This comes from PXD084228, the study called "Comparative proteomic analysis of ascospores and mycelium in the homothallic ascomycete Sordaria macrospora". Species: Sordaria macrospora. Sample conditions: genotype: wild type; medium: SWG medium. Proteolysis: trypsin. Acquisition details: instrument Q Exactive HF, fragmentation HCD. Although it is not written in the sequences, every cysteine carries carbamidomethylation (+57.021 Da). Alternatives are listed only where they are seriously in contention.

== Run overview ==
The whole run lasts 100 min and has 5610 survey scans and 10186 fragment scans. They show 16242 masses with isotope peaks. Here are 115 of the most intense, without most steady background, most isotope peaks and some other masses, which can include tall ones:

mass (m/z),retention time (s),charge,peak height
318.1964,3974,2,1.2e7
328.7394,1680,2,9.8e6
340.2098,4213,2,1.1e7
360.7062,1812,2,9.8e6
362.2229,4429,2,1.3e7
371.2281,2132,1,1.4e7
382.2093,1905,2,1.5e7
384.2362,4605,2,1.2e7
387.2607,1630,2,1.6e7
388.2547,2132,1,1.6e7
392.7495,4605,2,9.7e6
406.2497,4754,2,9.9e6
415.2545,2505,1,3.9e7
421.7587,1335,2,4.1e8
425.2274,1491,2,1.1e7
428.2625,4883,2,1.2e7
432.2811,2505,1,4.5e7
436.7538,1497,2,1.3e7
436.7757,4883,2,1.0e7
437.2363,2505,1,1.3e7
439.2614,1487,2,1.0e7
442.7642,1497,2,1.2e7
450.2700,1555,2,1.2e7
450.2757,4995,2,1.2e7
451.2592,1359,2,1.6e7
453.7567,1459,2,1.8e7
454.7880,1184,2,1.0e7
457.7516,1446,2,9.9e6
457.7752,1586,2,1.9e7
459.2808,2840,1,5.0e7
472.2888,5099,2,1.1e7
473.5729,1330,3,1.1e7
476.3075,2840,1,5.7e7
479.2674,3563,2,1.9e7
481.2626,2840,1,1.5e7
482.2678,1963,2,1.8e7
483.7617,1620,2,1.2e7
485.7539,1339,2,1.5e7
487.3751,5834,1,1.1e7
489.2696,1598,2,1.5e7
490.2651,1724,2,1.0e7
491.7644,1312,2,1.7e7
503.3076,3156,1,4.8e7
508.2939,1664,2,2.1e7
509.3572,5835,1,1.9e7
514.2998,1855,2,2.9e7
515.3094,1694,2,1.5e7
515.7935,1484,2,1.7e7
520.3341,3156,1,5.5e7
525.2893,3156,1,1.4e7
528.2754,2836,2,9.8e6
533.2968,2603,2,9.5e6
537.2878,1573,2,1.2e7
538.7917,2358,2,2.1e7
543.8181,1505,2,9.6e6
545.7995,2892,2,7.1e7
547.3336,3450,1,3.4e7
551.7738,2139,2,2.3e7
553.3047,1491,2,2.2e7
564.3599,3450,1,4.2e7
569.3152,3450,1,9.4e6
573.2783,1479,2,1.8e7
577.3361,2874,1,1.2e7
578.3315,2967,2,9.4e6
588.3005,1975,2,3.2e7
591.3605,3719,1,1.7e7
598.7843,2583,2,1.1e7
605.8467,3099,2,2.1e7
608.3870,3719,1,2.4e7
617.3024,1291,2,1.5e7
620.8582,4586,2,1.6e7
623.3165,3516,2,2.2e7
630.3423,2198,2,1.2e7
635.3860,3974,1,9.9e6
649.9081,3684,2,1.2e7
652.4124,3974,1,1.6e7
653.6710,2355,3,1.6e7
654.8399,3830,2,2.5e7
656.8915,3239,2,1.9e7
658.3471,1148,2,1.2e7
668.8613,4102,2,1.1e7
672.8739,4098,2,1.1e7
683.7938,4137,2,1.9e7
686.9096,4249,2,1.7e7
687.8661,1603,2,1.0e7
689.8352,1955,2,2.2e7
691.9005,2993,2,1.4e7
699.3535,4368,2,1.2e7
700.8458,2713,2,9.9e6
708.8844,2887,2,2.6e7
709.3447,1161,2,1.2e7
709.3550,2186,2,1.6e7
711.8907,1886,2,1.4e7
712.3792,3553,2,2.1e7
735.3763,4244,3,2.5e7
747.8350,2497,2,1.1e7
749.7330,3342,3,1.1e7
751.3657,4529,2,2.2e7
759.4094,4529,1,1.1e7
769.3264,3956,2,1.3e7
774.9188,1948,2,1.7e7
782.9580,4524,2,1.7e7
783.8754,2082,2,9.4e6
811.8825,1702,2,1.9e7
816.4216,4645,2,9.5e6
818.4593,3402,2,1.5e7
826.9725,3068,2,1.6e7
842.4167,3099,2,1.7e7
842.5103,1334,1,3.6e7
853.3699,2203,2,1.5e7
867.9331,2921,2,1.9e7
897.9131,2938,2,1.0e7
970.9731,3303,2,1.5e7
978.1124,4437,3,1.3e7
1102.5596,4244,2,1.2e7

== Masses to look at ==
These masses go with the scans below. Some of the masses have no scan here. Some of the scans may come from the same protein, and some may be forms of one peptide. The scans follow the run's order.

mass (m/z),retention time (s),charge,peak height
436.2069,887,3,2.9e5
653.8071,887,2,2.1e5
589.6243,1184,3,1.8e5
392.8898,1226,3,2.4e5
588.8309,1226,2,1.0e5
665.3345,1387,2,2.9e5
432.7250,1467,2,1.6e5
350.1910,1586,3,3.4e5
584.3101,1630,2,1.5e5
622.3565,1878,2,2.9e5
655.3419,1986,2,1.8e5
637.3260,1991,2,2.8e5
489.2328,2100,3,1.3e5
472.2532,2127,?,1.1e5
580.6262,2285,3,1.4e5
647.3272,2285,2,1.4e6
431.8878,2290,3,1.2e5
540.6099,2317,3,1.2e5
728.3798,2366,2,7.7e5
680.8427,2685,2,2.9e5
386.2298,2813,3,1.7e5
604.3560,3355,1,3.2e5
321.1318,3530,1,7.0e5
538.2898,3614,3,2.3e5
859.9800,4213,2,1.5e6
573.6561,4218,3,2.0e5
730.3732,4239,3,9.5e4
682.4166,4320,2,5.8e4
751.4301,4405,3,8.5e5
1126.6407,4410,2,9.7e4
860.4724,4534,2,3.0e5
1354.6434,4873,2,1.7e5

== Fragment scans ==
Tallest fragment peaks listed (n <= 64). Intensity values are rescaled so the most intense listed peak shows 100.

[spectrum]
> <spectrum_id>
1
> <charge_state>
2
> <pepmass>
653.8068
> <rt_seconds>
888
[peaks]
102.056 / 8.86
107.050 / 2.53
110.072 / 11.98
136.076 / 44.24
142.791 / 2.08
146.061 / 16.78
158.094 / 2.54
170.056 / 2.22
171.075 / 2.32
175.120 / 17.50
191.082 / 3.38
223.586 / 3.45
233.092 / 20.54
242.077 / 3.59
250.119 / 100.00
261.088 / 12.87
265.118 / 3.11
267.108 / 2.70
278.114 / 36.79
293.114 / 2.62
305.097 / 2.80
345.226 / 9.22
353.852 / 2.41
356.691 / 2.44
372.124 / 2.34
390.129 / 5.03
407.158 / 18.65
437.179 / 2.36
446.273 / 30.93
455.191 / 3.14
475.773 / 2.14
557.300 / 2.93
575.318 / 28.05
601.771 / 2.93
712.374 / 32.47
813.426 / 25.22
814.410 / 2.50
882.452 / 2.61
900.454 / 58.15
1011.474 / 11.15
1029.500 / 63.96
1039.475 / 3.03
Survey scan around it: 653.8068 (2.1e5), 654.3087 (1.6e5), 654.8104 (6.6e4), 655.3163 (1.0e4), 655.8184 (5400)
Possible sequences: {"NYESTHETGIR": "99%"}
Fragment annotation: imm(E) 102.06; imm(H) 110.07; imm(Y) 136.08; y1-NH3 158.09; y1 175.12; a2 250.12; b2-NH3 261.09; int YE-CO 265.12; int HE 267.11; b2 278.11; int YE 293.11; y3 345.23; y6++ 356.69; b3-NH3 390.13; b3 407.16; y4 446.27; int ESTH 455.19; y5-H2O 557.30; y5 575.32; y6 712.37; y7 813.43; y8-H2O 882.45; y8 900.45; y9 1029.50

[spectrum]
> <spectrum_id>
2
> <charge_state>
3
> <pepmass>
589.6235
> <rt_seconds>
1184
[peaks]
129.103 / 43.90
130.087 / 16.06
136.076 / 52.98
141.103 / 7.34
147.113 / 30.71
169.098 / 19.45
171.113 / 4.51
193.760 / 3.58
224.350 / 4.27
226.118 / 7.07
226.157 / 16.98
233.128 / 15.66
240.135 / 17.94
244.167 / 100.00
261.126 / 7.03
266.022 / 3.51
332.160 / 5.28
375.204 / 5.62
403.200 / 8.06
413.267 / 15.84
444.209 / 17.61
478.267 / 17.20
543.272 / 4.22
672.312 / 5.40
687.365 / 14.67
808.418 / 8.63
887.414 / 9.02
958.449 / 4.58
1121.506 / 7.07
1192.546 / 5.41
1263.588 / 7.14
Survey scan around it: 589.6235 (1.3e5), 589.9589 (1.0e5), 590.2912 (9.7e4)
Possible sequences: {"YPAAYASQEVAEKDPK": "90%"}
Fragment annotation: y1-H2O 129.10; y1-NH3 130.09; imm(Y) 136.08; int PA-CO 141.10; y1 147.11; int PA 169.10; int VA 171.11; y2-H2O 226.16; a2 233.13; int PAA 240.14; y2 244.17; b2 261.13; b3 332.16; a4 375.20; b4 403.20; int SQEV 444.21; y6 687.37

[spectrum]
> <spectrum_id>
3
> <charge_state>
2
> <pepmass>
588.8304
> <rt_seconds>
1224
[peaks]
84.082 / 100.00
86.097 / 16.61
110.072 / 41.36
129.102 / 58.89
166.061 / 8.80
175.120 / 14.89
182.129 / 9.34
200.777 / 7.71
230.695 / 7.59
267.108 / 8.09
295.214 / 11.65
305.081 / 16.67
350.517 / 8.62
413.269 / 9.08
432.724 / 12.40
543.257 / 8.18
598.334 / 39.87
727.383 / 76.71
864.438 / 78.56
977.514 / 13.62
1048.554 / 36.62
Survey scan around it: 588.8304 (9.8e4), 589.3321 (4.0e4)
Possible sequences: {"KAIHEYLFR": "99%"}
Fragment annotation: imm(K-NH3) 84.08; imm(L/I) 86.10; imm(H) 110.07; y1 175.12; b2-H2O 182.13; int HE 267.11; b3-H2O 295.21; y6++ 432.72; int IHEY 543.26; y4 598.33; y5 727.38; y6 864.44; y7 977.51; y8 1048.55

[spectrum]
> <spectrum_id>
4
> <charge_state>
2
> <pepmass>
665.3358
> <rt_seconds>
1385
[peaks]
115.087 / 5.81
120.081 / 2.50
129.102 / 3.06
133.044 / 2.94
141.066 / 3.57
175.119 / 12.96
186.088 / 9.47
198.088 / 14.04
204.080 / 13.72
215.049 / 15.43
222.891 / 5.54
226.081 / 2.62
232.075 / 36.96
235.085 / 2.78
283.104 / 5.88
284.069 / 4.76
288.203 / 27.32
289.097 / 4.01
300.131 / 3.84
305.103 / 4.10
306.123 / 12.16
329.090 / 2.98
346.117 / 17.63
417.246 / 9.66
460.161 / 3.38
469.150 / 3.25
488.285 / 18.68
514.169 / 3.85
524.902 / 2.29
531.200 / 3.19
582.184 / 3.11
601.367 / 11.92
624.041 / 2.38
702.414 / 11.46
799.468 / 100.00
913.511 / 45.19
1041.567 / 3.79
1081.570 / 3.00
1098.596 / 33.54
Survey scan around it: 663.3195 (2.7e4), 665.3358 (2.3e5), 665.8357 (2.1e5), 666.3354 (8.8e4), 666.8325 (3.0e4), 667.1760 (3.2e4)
Possible sequences: {"ACGQNPTLAEIR": "99%"}
Fragment annotation: imm(C(cam)) 133.04; y1 175.12; int GQ 186.09; a2 204.08; b2 232.08; y2 288.20; b3 289.10; int GQN 300.13; int CGQ 346.12; y3 417.25; int CGQN 460.16; y4 488.29; b5-NH3 514.17; b5 531.20; y5 601.37; y6 702.41; y7 799.47; y8 913.51; y9 1041.57; y10-NH3 1081.57; y10 1098.60

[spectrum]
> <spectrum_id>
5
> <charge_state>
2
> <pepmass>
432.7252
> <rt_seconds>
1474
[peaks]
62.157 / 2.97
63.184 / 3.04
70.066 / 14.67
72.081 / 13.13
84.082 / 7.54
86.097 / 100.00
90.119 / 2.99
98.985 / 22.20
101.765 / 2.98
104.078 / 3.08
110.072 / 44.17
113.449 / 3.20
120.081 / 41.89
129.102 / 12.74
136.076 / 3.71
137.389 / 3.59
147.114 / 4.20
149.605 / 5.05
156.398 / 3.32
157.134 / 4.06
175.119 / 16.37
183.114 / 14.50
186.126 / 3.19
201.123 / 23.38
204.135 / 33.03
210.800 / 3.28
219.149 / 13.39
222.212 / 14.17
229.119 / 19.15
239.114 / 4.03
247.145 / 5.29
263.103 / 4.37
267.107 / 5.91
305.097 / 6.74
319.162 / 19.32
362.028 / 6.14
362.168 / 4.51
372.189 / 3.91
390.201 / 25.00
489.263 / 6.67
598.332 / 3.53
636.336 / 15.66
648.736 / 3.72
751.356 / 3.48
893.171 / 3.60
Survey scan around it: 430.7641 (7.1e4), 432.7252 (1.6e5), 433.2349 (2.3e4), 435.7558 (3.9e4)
Possible sequences: {"LDFVADGK": "90%"}
Fragment annotation: imm(V) 72.08; imm(K-NH3) 84.08; imm(L/I) 86.10; imm(F) 120.08; y1-H2O 129.10; y1 147.11; y2-H2O 186.13; a2 201.12; y2 204.14; int FV-CO 219.15; b2 229.12; int FV 247.15; int DF 263.10; y3 319.16; y4-H2O 372.19; y4 390.20; y5 489.26; y6 636.34; y7 751.36

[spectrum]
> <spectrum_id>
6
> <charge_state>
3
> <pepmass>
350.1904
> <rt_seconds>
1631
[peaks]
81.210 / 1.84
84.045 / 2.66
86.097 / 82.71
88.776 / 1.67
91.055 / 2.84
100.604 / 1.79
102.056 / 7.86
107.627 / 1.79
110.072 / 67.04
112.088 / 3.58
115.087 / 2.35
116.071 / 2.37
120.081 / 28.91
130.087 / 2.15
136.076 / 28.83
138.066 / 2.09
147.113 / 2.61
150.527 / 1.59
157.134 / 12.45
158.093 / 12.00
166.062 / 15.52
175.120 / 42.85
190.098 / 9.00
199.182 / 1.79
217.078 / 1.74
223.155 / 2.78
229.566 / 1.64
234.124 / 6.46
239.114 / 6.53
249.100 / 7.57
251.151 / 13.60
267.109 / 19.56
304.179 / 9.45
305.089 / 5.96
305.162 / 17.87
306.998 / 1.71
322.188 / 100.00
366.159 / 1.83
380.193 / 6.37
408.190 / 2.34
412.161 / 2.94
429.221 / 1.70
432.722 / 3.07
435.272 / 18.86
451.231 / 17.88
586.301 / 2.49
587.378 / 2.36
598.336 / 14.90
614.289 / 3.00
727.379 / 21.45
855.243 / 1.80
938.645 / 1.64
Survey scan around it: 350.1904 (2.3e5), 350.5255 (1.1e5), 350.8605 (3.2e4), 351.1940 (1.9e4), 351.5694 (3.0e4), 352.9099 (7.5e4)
Relative to scan 3, the neutral mass is about 128.10 Da lighter. Recurring here: scan 3's y1, y4 and y6++.
Possible sequences: {"AIHEYLFR": "99%"}
Fragment annotation: imm(E-H2O) 84.05; imm(L/I) 86.10; imm(E) 102.06; imm(H) 110.07; imm(R-NH3) 112.09; imm(F) 120.08; imm(Y) 136.08; a2 157.13; y1-NH3 158.09; y1 175.12; int IH-CO 223.16; int HE-CO 239.11; int HE-H2O 249.10; int IH 251.15; int HE 267.11; b3-H2O 304.18; y2-NH3 305.16; b3 322.19; int IHE 380.19; y6++ 432.72; y3 435.27; b4 451.23; a5 586.30; y4 598.34; b5 614.29; b6 727.38

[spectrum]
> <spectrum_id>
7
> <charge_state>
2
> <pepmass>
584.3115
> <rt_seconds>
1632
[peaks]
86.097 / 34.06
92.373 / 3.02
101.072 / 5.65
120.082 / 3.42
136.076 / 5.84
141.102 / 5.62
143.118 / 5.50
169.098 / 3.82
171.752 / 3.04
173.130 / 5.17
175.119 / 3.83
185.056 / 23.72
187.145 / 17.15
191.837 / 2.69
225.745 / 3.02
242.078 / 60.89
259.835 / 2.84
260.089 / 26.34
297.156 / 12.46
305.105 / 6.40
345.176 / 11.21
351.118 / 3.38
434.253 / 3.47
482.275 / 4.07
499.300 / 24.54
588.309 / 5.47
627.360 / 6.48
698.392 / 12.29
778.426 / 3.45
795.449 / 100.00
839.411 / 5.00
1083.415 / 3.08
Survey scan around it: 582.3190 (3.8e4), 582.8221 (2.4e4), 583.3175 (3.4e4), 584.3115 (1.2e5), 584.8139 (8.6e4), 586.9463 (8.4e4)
Possible sequences: {"DSGLPAQPNLR": "99%"}
Fragment annotation: imm(L/I) 86.10; imm(Q) 101.07; int PA-CO 141.10; int PA 169.10; y1 175.12; b2-H2O 185.06; b3-H2O 242.08; b3 260.09; int PAQ 297.16; y4-NH3 482.28; y4 499.30; y5 627.36; y6 698.39; y7-NH3 778.43; y7 795.45

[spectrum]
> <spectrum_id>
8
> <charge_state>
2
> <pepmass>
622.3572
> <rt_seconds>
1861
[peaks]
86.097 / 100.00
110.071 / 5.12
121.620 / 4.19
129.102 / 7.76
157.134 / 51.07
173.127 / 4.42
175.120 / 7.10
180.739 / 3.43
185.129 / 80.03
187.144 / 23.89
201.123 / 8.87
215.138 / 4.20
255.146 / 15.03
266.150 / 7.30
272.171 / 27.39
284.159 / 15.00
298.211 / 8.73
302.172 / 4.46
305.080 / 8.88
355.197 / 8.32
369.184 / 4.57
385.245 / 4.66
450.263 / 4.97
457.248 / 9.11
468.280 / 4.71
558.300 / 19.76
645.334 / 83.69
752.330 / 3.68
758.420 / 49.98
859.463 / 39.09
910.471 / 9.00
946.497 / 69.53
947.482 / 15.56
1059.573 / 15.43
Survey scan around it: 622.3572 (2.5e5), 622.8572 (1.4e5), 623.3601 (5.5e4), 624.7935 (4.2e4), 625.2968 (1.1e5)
Possible sequences: {"LALSTLSTANPR": "99%"}
Fragment annotation: imm(L/I) 86.10; a2 157.13; int LS-CO 173.13; y1 175.12; b2 185.13; int TL-CO 187.14; int LS 201.12; int TL 215.14; y2-NH3 255.15; y2 272.17; int LST-H2O 284.16; b3 298.21; int LST 302.17; y3-NH3 369.18; b4 385.25; y4 457.25; b5-H2O 468.28; y5 558.30; y6 645.33; y7 758.42; y8 859.46; y9 946.50; y10 1059.57

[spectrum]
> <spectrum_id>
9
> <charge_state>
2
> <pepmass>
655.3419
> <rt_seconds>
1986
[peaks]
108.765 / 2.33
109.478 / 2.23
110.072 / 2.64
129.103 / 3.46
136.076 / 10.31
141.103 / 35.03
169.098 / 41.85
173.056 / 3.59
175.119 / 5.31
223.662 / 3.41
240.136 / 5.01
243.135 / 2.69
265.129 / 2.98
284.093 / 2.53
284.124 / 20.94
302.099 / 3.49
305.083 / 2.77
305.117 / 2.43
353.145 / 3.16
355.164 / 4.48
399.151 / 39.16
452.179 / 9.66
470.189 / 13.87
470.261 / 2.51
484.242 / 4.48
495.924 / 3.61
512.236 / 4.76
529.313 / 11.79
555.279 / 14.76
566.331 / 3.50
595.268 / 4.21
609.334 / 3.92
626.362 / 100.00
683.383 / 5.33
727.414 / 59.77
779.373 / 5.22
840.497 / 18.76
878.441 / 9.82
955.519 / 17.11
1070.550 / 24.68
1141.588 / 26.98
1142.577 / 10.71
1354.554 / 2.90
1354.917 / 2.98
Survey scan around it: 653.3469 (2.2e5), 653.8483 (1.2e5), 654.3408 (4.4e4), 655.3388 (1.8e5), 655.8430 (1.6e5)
Possible sequences: {"APADDITPPSLGR": "99%"}
Fragment annotation: a2 141.10; b2 169.10; y1 175.12; b3 240.14; int PAD 284.12; int ADD 302.10; b4 355.16; int PADD 399.15; b5-H2O 452.18; b5 470.19; int PADDI 512.24; y5 529.31; y6-NH3 609.33; y6 626.36; y7 727.41; y8 840.50; b9 878.44; y9 955.52; y10 1070.55; y11 1141.59

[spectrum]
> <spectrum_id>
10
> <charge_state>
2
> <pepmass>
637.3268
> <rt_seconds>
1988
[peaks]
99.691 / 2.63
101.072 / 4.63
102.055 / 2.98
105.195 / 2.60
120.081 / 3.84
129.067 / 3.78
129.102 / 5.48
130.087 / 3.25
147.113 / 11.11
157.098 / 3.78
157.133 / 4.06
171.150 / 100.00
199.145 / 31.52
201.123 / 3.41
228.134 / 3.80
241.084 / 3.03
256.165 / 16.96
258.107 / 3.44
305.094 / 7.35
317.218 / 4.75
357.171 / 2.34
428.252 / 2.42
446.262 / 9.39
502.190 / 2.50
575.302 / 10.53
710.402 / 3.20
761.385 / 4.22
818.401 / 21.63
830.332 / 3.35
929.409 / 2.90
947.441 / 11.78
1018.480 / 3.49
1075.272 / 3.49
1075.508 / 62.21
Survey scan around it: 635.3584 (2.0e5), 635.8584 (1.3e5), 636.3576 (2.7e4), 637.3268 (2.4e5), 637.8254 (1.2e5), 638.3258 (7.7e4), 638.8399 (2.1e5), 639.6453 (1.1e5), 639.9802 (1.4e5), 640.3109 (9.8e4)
Possible sequences: {"VVGAEGWEEAVK": "99%"}
Fragment annotation: int GA-CO 101.07; imm(E) 102.06; int GA 129.07; y1-H2O 129.10; y1-NH3 130.09; y1 147.11; int VG 157.10; a2 171.15; b2 199.15; int VGA 228.13; b3 256.17; int GAE 258.11; y3 317.22; y4-H2O 428.25; y4 446.26; int EGWE 502.19; y5 575.30; y6 761.39; y7 818.40; y8 947.44; y9 1018.48; y10 1075.51

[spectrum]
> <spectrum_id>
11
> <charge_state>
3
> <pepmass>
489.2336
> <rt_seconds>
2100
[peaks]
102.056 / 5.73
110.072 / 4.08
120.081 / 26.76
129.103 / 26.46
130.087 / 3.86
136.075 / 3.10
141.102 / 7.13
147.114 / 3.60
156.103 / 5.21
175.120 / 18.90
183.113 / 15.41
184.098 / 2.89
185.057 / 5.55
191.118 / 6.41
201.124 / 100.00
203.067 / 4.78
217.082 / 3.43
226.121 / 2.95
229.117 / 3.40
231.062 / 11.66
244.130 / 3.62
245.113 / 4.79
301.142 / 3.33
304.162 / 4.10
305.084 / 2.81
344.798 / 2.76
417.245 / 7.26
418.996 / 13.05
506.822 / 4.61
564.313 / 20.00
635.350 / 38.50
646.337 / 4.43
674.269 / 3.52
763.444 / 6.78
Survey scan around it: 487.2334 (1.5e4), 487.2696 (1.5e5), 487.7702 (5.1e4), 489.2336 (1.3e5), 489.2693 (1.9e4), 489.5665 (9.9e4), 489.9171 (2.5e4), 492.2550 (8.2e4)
Possible sequences: {"DLDDEDKAFLER": "99%"}
Fragment annotation: imm(E) 102.06; imm(F) 120.08; y1 175.12; a2 201.12; int DD-CO 203.07; b2 229.12; int DD 231.06; int DK 244.13; y2 304.16; y3 417.25; y4 564.31; y5 635.35; y6 763.44

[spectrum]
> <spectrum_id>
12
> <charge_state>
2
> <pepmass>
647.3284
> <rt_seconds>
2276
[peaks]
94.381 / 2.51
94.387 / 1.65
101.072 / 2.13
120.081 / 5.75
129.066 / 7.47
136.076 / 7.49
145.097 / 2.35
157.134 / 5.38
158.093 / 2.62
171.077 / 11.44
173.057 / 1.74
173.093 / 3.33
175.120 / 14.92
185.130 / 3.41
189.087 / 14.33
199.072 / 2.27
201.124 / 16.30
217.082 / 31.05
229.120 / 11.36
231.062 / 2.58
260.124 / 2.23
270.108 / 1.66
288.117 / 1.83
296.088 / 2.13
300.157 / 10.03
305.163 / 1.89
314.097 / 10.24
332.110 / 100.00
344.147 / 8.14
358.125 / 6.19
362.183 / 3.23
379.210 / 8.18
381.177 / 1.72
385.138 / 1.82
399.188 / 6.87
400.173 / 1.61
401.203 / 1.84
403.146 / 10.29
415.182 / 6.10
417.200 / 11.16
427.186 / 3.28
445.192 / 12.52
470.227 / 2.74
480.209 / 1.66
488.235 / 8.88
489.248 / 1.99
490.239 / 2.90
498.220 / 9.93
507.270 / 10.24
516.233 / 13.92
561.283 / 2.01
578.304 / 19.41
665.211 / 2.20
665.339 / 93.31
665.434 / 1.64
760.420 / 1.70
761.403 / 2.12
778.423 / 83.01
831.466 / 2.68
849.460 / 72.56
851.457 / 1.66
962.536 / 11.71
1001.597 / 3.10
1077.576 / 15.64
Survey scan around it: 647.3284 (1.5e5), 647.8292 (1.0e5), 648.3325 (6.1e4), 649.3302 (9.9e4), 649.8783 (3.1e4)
Possible sequences: {"TDDLAISAQGFR": "99%"}
Fragment annotation: imm(Q) 101.07; imm(F) 120.08; int LA-CO 157.13; y1-NH3 158.09; y1 175.12; int LA 185.13; a2 189.09; b2-H2O 199.07; int IS 201.12; b2 217.08; int DL 229.12; int DD 231.06; int DLA 300.16; y2-NH3 305.16; b3-H2O 314.10; b3 332.11; int DDL 344.15; y3-NH3 362.18; y3 379.21; int DDLA 415.18; a4 417.20; b4-H2O 427.19; b4 445.19; a5 488.24; y4-NH3 490.24; b5-H2O 498.22; y4 507.27; b5 516.23; y5-NH3 561.28; y5 578.30; y6 665.34; y7-H2O 760.42; y7-NH3 761.40; y7 778.42; y8 849.46; y9 962.54; y10 1077.58

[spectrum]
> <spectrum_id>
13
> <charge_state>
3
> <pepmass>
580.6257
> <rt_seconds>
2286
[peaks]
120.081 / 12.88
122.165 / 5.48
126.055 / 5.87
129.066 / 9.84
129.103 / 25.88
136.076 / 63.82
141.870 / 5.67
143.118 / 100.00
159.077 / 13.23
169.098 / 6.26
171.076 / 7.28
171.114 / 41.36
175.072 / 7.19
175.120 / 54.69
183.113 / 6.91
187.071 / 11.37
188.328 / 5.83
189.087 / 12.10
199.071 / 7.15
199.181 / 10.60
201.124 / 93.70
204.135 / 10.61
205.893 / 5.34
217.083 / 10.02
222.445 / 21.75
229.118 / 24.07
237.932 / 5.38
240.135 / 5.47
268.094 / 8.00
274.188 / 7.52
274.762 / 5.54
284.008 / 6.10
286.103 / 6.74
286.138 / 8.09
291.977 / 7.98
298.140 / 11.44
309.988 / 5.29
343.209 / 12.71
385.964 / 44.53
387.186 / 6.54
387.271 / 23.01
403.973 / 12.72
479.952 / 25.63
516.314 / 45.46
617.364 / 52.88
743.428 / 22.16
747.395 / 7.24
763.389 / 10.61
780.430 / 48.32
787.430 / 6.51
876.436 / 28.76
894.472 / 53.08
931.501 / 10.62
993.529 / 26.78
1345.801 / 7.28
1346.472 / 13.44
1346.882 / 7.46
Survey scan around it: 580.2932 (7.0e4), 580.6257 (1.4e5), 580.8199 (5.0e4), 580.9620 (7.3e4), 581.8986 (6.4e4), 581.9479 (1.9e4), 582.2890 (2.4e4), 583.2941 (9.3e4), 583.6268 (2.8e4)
Possible sequences: {"AVDTSSGQVNYTELVR as its M+1 isotope": "98%"}
Fragment annotation: imm(Y) 136.08; a2 143.12; int TS-H2O 171.08; b2 171.11; int SS 175.07; y1 175.12; int TS 189.09; int DT-H2O 199.07; int DT 217.08; y2 274.19; b3 286.14; b4 387.19; y3 387.27; y4 516.31; y5 617.36; y6-NH3 763.39; y6 780.43; y7 894.47; y8 993.53

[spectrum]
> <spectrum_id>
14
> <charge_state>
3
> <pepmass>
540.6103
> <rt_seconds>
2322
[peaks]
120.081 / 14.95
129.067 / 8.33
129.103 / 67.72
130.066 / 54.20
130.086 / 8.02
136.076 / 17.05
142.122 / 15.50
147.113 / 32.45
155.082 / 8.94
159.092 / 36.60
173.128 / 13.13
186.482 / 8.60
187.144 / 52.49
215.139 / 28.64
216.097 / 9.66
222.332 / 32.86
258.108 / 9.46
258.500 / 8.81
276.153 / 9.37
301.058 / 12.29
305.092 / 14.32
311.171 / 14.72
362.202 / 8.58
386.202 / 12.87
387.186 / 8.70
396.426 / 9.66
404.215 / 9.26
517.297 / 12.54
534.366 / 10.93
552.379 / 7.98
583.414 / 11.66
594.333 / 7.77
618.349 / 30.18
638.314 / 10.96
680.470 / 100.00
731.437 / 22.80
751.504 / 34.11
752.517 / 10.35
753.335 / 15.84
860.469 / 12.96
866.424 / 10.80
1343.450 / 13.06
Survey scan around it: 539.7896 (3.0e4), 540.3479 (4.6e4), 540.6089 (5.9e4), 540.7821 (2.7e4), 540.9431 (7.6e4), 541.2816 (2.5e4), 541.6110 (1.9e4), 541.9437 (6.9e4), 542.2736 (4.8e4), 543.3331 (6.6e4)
Possible sequences: {"MKENWAELTLQEK": "99%"}
Fragment annotation: y1-H2O 129.10; y2-NH3++ 130.07; y1-NH3 130.09; y1 147.11; imm(W) 159.09; y2 276.15; y3-H2O 386.20; y3-NH3 387.19; y3 404.22; y4 517.30; y5 618.35; y6 731.44; y7 860.47

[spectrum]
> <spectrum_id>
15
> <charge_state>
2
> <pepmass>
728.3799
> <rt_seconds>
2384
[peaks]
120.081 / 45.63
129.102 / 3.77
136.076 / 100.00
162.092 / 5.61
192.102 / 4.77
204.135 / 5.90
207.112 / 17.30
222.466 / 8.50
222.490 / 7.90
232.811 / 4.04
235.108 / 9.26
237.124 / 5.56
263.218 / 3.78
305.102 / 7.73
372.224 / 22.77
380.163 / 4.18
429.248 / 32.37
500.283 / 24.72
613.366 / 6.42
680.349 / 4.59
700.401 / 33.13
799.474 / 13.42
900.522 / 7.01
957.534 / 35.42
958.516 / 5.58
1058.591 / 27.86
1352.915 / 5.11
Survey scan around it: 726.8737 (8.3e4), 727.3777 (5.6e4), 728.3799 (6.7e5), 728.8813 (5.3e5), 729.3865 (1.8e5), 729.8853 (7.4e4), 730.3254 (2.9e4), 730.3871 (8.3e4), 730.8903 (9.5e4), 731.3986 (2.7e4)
Possible sequences: {"FSYTGTVSLAGPAGK": "99%"}
Fragment annotation: imm(F) 120.08; y1-H2O 129.10; imm(Y) 136.08; y2 204.14; a2 207.11; b2 235.11; y4 372.22; b3-H2O 380.16; y5 429.25; y6 500.28; y7 613.37; y8 700.40; y9 799.47; y10 900.52; y11 957.53; y12 1058.59

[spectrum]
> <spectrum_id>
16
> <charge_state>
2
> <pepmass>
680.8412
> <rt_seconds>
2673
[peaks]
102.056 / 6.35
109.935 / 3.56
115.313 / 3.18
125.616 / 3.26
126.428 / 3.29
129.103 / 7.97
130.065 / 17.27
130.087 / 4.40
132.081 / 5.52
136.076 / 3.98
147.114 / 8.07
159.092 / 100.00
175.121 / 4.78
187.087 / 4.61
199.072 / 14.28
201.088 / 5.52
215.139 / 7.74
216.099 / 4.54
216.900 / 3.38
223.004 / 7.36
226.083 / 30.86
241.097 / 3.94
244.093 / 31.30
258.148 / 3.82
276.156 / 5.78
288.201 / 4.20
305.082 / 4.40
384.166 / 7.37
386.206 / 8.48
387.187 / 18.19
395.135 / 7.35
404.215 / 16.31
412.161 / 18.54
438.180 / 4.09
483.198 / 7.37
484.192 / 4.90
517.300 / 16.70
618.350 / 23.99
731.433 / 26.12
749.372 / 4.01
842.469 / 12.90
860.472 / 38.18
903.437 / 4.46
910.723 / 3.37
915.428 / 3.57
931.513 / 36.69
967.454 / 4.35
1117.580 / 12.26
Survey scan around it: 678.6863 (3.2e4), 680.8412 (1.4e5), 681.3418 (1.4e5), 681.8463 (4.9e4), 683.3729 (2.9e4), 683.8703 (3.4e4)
Compared with scan 14, this peptide measures about 259.14 Da lighter. Shared peaks include scan 14's y1, y2, y3, y4, y5, y6 and y7.
Possible sequences: {"ENWAELTLQEK": "99%"}
Fragment annotation: a1 102.06; y1-H2O 129.10; y1-NH3 130.09; y1 147.11; imm(W) 159.09; int AE 201.09; int LT 215.14; a2 216.10; b2-H2O 226.08; b2 244.09; y2-H2O 258.15; y2 276.16; y3-H2O 386.21; y3-NH3 387.19; y3 404.22; b3-H2O 412.16; b4-H2O 483.20; y4 517.30; y5 618.35; y6 731.43; y7-H2O 842.47; y7 860.47; y8 931.51

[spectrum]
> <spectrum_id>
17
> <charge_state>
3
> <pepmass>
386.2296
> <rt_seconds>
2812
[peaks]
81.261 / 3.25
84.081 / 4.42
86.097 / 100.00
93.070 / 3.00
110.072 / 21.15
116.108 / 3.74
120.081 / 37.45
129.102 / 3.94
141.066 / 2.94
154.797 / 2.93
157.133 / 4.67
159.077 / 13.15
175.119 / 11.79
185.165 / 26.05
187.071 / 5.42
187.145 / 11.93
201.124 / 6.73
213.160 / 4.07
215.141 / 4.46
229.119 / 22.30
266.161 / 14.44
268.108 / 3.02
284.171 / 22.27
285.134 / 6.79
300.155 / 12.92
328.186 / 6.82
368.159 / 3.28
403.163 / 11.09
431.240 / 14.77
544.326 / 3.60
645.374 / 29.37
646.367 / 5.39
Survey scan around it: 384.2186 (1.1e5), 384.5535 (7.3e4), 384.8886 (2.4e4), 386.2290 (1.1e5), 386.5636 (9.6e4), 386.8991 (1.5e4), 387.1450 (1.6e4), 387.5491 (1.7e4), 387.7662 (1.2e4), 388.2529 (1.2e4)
Possible sequences: {"VLDAITLFHK": "99%"}
Fragment annotation: imm(K-NH3) 84.08; imm(L/I) 86.10; imm(H) 110.07; imm(F) 120.08; y1-H2O 129.10; int DA-CO 159.08; a2 185.17; int DA 187.07; int IT-CO 187.15; int LD-CO 201.12; b2 213.16; int IT 215.14; int LD 229.12; y2-H2O 266.16; y2 284.17; int FH 285.13; int LDA 300.16; b3 328.19; y3 431.24; y4 544.33; y5 645.37

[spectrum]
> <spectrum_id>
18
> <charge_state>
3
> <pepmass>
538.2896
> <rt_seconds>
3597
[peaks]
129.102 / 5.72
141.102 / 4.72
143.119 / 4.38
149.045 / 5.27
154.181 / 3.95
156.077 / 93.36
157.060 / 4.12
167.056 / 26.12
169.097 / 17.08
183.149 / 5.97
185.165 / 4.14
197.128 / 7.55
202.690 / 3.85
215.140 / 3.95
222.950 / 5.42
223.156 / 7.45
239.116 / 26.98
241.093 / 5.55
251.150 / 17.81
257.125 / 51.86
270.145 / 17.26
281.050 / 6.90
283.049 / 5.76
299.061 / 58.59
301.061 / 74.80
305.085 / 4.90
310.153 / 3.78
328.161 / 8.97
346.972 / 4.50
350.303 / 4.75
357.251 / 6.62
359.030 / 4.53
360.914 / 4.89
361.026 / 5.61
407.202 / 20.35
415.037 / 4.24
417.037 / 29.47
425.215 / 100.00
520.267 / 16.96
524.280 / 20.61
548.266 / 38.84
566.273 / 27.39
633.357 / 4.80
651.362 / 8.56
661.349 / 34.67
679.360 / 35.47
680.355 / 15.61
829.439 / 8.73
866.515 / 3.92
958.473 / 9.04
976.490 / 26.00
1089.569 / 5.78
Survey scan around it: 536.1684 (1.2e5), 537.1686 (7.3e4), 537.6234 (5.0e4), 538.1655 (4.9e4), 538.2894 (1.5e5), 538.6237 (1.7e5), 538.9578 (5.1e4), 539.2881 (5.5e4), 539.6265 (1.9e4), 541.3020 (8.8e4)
Possible sequences: {"EWLHLPAEIVPATH": "99%"}
Fragment annotation: int PA-CO 141.10; y1 156.08; int PA 169.10; int VP 197.13; int LH-CO 223.16; y2-H2O 239.12; int LH 251.15; y2 257.13; int PAT 270.15; y3-H2O 310.15; y3 328.16; y4-H2O 407.20; y4 425.22; y5 524.28; b4-H2O 548.27; b4 566.27; a5 651.36; b5-H2O 661.35; b5 679.36; b7-H2O 829.44; b8-H2O 958.47; b8 976.49; b9 1089.57

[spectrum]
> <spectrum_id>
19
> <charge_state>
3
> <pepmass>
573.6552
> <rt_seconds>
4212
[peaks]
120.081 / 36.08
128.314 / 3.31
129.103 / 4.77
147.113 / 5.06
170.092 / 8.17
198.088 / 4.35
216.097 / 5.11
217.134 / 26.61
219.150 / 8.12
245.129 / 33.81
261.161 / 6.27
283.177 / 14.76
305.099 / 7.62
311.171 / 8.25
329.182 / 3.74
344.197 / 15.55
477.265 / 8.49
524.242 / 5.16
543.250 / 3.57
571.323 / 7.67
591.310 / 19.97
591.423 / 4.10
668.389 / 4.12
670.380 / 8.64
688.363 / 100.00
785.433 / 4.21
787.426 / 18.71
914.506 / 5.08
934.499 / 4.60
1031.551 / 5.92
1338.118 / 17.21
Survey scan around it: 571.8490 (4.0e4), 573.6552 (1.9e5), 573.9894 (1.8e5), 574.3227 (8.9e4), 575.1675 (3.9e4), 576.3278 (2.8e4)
Possible sequences: {"GGTILFVPFVPNSGSVK": "99%"}
Fragment annotation: imm(F) 120.08; y1-H2O 129.10; y1 147.11; b3-H2O 198.09; b3 216.10; int PF-CO 217.13; int PF 245.13; int LF 261.16; b4-H2O 311.17; b4 329.18; int FVP 344.20; y5 477.27; b6-H2O 571.32; y6 591.31; y7 688.36; y8 787.43; b9-H2O 914.51; y9 934.50; y10 1031.55

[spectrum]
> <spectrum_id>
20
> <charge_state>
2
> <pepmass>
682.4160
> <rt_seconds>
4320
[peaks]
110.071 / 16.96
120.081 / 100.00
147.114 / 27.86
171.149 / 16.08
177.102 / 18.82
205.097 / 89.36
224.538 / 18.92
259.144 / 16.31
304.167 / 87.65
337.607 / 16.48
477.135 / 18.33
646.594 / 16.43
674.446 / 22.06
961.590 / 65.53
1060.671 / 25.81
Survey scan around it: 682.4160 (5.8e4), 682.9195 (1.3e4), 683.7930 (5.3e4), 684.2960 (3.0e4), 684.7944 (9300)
Possible sequences: {"FGVVSSLSLLTLK": "90%"}
Fragment annotation: imm(F) 120.08; y1 147.11; a2 177.10; b2 205.10; b3 304.17; y6 674.45; y9 961.59; y10 1060.67

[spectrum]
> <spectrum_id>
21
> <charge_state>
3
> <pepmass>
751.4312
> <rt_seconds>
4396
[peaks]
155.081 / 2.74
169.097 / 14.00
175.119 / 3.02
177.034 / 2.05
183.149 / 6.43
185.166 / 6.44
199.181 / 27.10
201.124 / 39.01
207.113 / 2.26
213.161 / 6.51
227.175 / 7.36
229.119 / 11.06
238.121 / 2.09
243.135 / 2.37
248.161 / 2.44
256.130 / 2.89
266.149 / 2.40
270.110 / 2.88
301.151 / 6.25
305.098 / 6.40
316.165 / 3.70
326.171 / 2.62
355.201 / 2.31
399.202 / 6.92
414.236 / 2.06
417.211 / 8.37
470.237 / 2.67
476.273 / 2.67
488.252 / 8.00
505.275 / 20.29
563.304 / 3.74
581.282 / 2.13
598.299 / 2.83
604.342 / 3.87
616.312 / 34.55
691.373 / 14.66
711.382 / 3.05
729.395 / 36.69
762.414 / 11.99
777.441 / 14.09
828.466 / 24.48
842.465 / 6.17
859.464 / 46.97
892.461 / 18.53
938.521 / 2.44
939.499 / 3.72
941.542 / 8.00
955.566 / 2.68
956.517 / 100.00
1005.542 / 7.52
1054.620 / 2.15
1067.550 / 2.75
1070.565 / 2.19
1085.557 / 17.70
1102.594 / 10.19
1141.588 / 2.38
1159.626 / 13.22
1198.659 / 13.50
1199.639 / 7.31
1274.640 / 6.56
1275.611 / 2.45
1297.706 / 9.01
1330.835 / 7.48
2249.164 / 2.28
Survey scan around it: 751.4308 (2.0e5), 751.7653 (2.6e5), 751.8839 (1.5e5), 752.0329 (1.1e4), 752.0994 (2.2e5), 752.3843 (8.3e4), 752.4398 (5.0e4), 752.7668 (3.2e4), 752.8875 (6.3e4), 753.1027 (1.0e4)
Possible sequences: {"LIPAFTAQIVIEPPASVGTTAR": "99%"}
Fragment annotation: int PA 169.10; y1 175.12; int IV-CO 185.17; a2 199.18; int IV 213.16; b2 227.18; int PAS-H2O 238.12; int IE 243.14; int PAS 256.13; int PPA 266.15; int TAQ 301.15; int PAF 316.17; int PASV 355.20; int TAQI 414.24; int PAFT 417.21; y5-NH3 488.25; y5 505.28; y6 604.34; int PAFTAQ 616.31; y7 691.37; y8 762.41; b8 842.47; y9 859.46; b9-NH3 938.52; y10-NH3 939.50; b9 955.57; y10 956.52; b10 1054.62; y11-H2O 1067.55; y11 1085.56; y12 1198.66; y13 1297.71

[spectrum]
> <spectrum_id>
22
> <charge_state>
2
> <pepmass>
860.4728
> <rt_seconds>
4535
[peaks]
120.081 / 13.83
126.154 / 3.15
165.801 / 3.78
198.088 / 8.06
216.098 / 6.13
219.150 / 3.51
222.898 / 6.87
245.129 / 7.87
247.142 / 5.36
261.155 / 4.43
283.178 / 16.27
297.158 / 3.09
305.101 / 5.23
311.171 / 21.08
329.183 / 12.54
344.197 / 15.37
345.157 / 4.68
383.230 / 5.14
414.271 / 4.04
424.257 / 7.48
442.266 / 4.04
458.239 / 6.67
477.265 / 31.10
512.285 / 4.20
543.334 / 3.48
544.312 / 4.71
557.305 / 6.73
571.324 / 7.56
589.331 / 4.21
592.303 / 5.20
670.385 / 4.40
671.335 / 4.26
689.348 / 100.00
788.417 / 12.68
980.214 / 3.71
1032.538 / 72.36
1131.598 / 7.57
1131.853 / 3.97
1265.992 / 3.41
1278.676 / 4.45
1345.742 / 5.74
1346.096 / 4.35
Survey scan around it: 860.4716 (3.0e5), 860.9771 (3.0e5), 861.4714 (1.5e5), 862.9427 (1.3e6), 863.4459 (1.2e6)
Relative to scan 19, the neutral mass is about 0.99 Da heavier. Recurring here: scan 19's b3, b4 and y5. Moved by the same mass: that scan's y6 to 592.30, y7 to 689.35, y8 to 788.42, y10 to 1032.54.
Possible sequences: {"GGTILFVPFVPN[Deamidated]SGSVK": "99%"}
Fragment annotation: imm(F) 120.08; b3-H2O 198.09; b3 216.10; int PF 245.13; b4-H2O 311.17; b4 329.18; int FVP 344.20; a5 414.27; b5-H2O 424.26; b5 442.27; y5 477.27; y11-H2O++ 557.31; b6-H2O 571.32; b6 589.33; y6 592.30; b7-H2O 670.39; y7-H2O 671.34; y7 689.35; y8 788.42; y10 1032.54; y11 1131.60; y12 1278.68

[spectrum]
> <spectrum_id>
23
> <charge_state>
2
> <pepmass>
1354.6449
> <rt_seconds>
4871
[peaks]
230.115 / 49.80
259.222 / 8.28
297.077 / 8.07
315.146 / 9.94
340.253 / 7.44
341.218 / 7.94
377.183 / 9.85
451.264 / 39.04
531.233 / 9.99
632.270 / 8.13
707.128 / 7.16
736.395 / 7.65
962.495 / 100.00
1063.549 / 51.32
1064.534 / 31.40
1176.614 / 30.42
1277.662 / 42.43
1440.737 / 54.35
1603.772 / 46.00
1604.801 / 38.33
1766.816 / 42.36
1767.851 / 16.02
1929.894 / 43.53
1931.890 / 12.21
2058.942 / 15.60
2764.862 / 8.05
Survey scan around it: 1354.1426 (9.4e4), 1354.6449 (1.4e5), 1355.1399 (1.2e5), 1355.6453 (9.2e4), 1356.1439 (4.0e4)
Possible sequences: {"TQFSWQYYYYTLTPEGLDYLR as its M+1 isotope": "90%", "TQFSWQ[Deamidated]YYYYTLTPEGLDYLR": "5%"}
Fragment annotation, assuming the first: b2 230.12; int WQ 315.15; b3 377.18; y3 451.26; y6 736.40; y8 962.50; y9 1063.55; y10 1176.61; y11 1277.66; y12 1440.74; y13 1603.77; y15 1929.89

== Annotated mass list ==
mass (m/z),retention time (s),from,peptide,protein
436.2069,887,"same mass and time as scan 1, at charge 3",NYESTHETGIR,Plectin/eS10 N-terminal domain-containing protein (A0A8S8ZTD6)
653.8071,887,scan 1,NYESTHETGIR,Plectin/eS10 N-terminal domain-containing protein (A0A8S8ZTD6)
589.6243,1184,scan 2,YPAAYASQEVAEKDPK,Membrane-associated proteins in eicosanoid and glutathione metabolism (A0A8S8ZQD2)
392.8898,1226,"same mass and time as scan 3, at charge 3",KAIHEYLFR,Plectin/eS10 N-terminal domain-containing protein (A0A8S8ZTD6)
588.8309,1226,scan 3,KAIHEYLFR,Plectin/eS10 N-terminal domain-containing protein (A0A8S8ZTD6)
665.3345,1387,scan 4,ACGQNPTLAEIR,Calmodulin (A0A8S9A6H6)
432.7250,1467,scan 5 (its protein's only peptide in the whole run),LDFVADGK,Uncharacterized protein (A0A8S8ZHN4) (rests on one peptide)
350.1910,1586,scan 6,AIHEYLFR,Plectin/eS10 N-terminal domain-containing protein (A0A8S8ZTD6)
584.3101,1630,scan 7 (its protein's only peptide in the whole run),DSGLPAQPNLR,E3 ubiquitin-protein ligase (A0A8S8ZZX6) (rests on one peptide)
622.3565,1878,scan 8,LALSTLSTANPR,"Cysteine proteinase 1, mitochondrial (A0A8S9A574)"
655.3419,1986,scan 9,APADDITPPSLGR,Large ribosomal subunit protein uL13m (A0A8S8ZV04)
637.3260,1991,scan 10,VVGAEGWEEAVK,Large ribosomal subunit protein uL13m (A0A8S8ZV04)
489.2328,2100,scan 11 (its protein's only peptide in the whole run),DLDDEDKAFLER,Translation machinery associated TMA7 (A0A8S8ZVX1) (rests on one peptide)
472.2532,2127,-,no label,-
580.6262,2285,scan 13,AVDTSSGQVNYTELVR as its M+1 isotope,Calmodulin (A0A8S9A6H6)
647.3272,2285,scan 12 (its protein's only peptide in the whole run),TDDLAISAQGFR,V-SNARE coiled-coil homology domain-containing protein (A0A8S9A053) (rests on one peptide)
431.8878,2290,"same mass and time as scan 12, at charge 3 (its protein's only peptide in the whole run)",TDDLAISAQGFR,V-SNARE coiled-coil homology domain-containing protein (A0A8S9A053) (rests on one peptide)
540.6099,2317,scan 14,MKENWAELTLQEK,Cytochrome c oxidase polypeptide V (A0A8S8ZIF7)
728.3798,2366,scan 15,FSYTGTVSLAGPAGK,Uncharacterized protein (A0A8S9A4V3)
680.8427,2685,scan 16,ENWAELTLQEK,Cytochrome c oxidase polypeptide V (A0A8S8ZIF7)
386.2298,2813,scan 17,VLDAITLFHK,Uncharacterized protein (A0A8S8ZRZ6)
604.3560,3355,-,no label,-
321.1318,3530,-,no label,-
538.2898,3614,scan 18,EWLHLPAEIVPATH,Plectin/eS10 N-terminal domain-containing protein (A0A8S8ZTD6)
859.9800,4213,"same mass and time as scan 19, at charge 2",GGTILFVPFVPNSGSVK,Uncharacterized protein (A0A8S9A4V3)
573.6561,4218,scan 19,GGTILFVPFVPNSGSVK,Uncharacterized protein (A0A8S9A4V3)
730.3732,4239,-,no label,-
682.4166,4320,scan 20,FGVVSSLSLLTLK,Membrane-associated proteins in eicosanoid and glutathione metabolism (A0A8S8ZQD2)
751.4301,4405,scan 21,LIPAFTAQIVIEPPASVGTTAR,Uncharacterized protein (A0A8S9A4V3)
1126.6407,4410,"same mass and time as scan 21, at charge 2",LIPAFTAQIVIEPPASVGTTAR,Uncharacterized protein (A0A8S9A4V3)
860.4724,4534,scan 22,GGTILFVPFVPN[Deamidated]SGSVK,Uncharacterized protein (A0A8S9A4V3)
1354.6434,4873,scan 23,TQFSWQYYYYTLTPEGLDYLR as its M+1 isotope,Plectin/eS10 N-terminal domain-containing protein (A0A8S8ZTD6)

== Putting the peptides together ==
- Scans 1, 3, 6, 18 and 23: 5 peptides of Plectin/eS10 N-terminal domain-containing protein (SMACR_06733, A0A8S8ZTD6). These scans cover residues 53-61, 70-80 and 99-133 of its 207 residues.
- Scans 2 and 20: 2 peptides of Membrane-associated proteins in eicosanoid and glutathione metabolism (SMACR_04010, A0A8S8ZQD2). These scans cover residues 43-58 and 123-135 of its 151 residues.
- Scans 4 and 13: 2 peptides of Calmodulin (SMACR_04743, A0A8S9A6H6). These scans cover residues 32-43 and 119-134 of its 139 residues.
- Scans 9 and 10: 2 peptides of Large ribosomal subunit protein uL13m (SMACR_02126, A0A8S8ZV04). These scans cover residues 33-45 and 162-173 of its 183 residues.
- Scans 14 and 16: 2 peptides of Cytochrome c oxidase polypeptide V (SMACR_04172, A0A8S8ZIF7). These scans cover residues 64-76 of its 171 residues.
- Scans 15, 19, 21 and 22: 3 peptides of Uncharacterized protein (SMACR_04591, A0A8S9A4V3). These scans cover residues 6-44 and 92-106 of its 169 residues.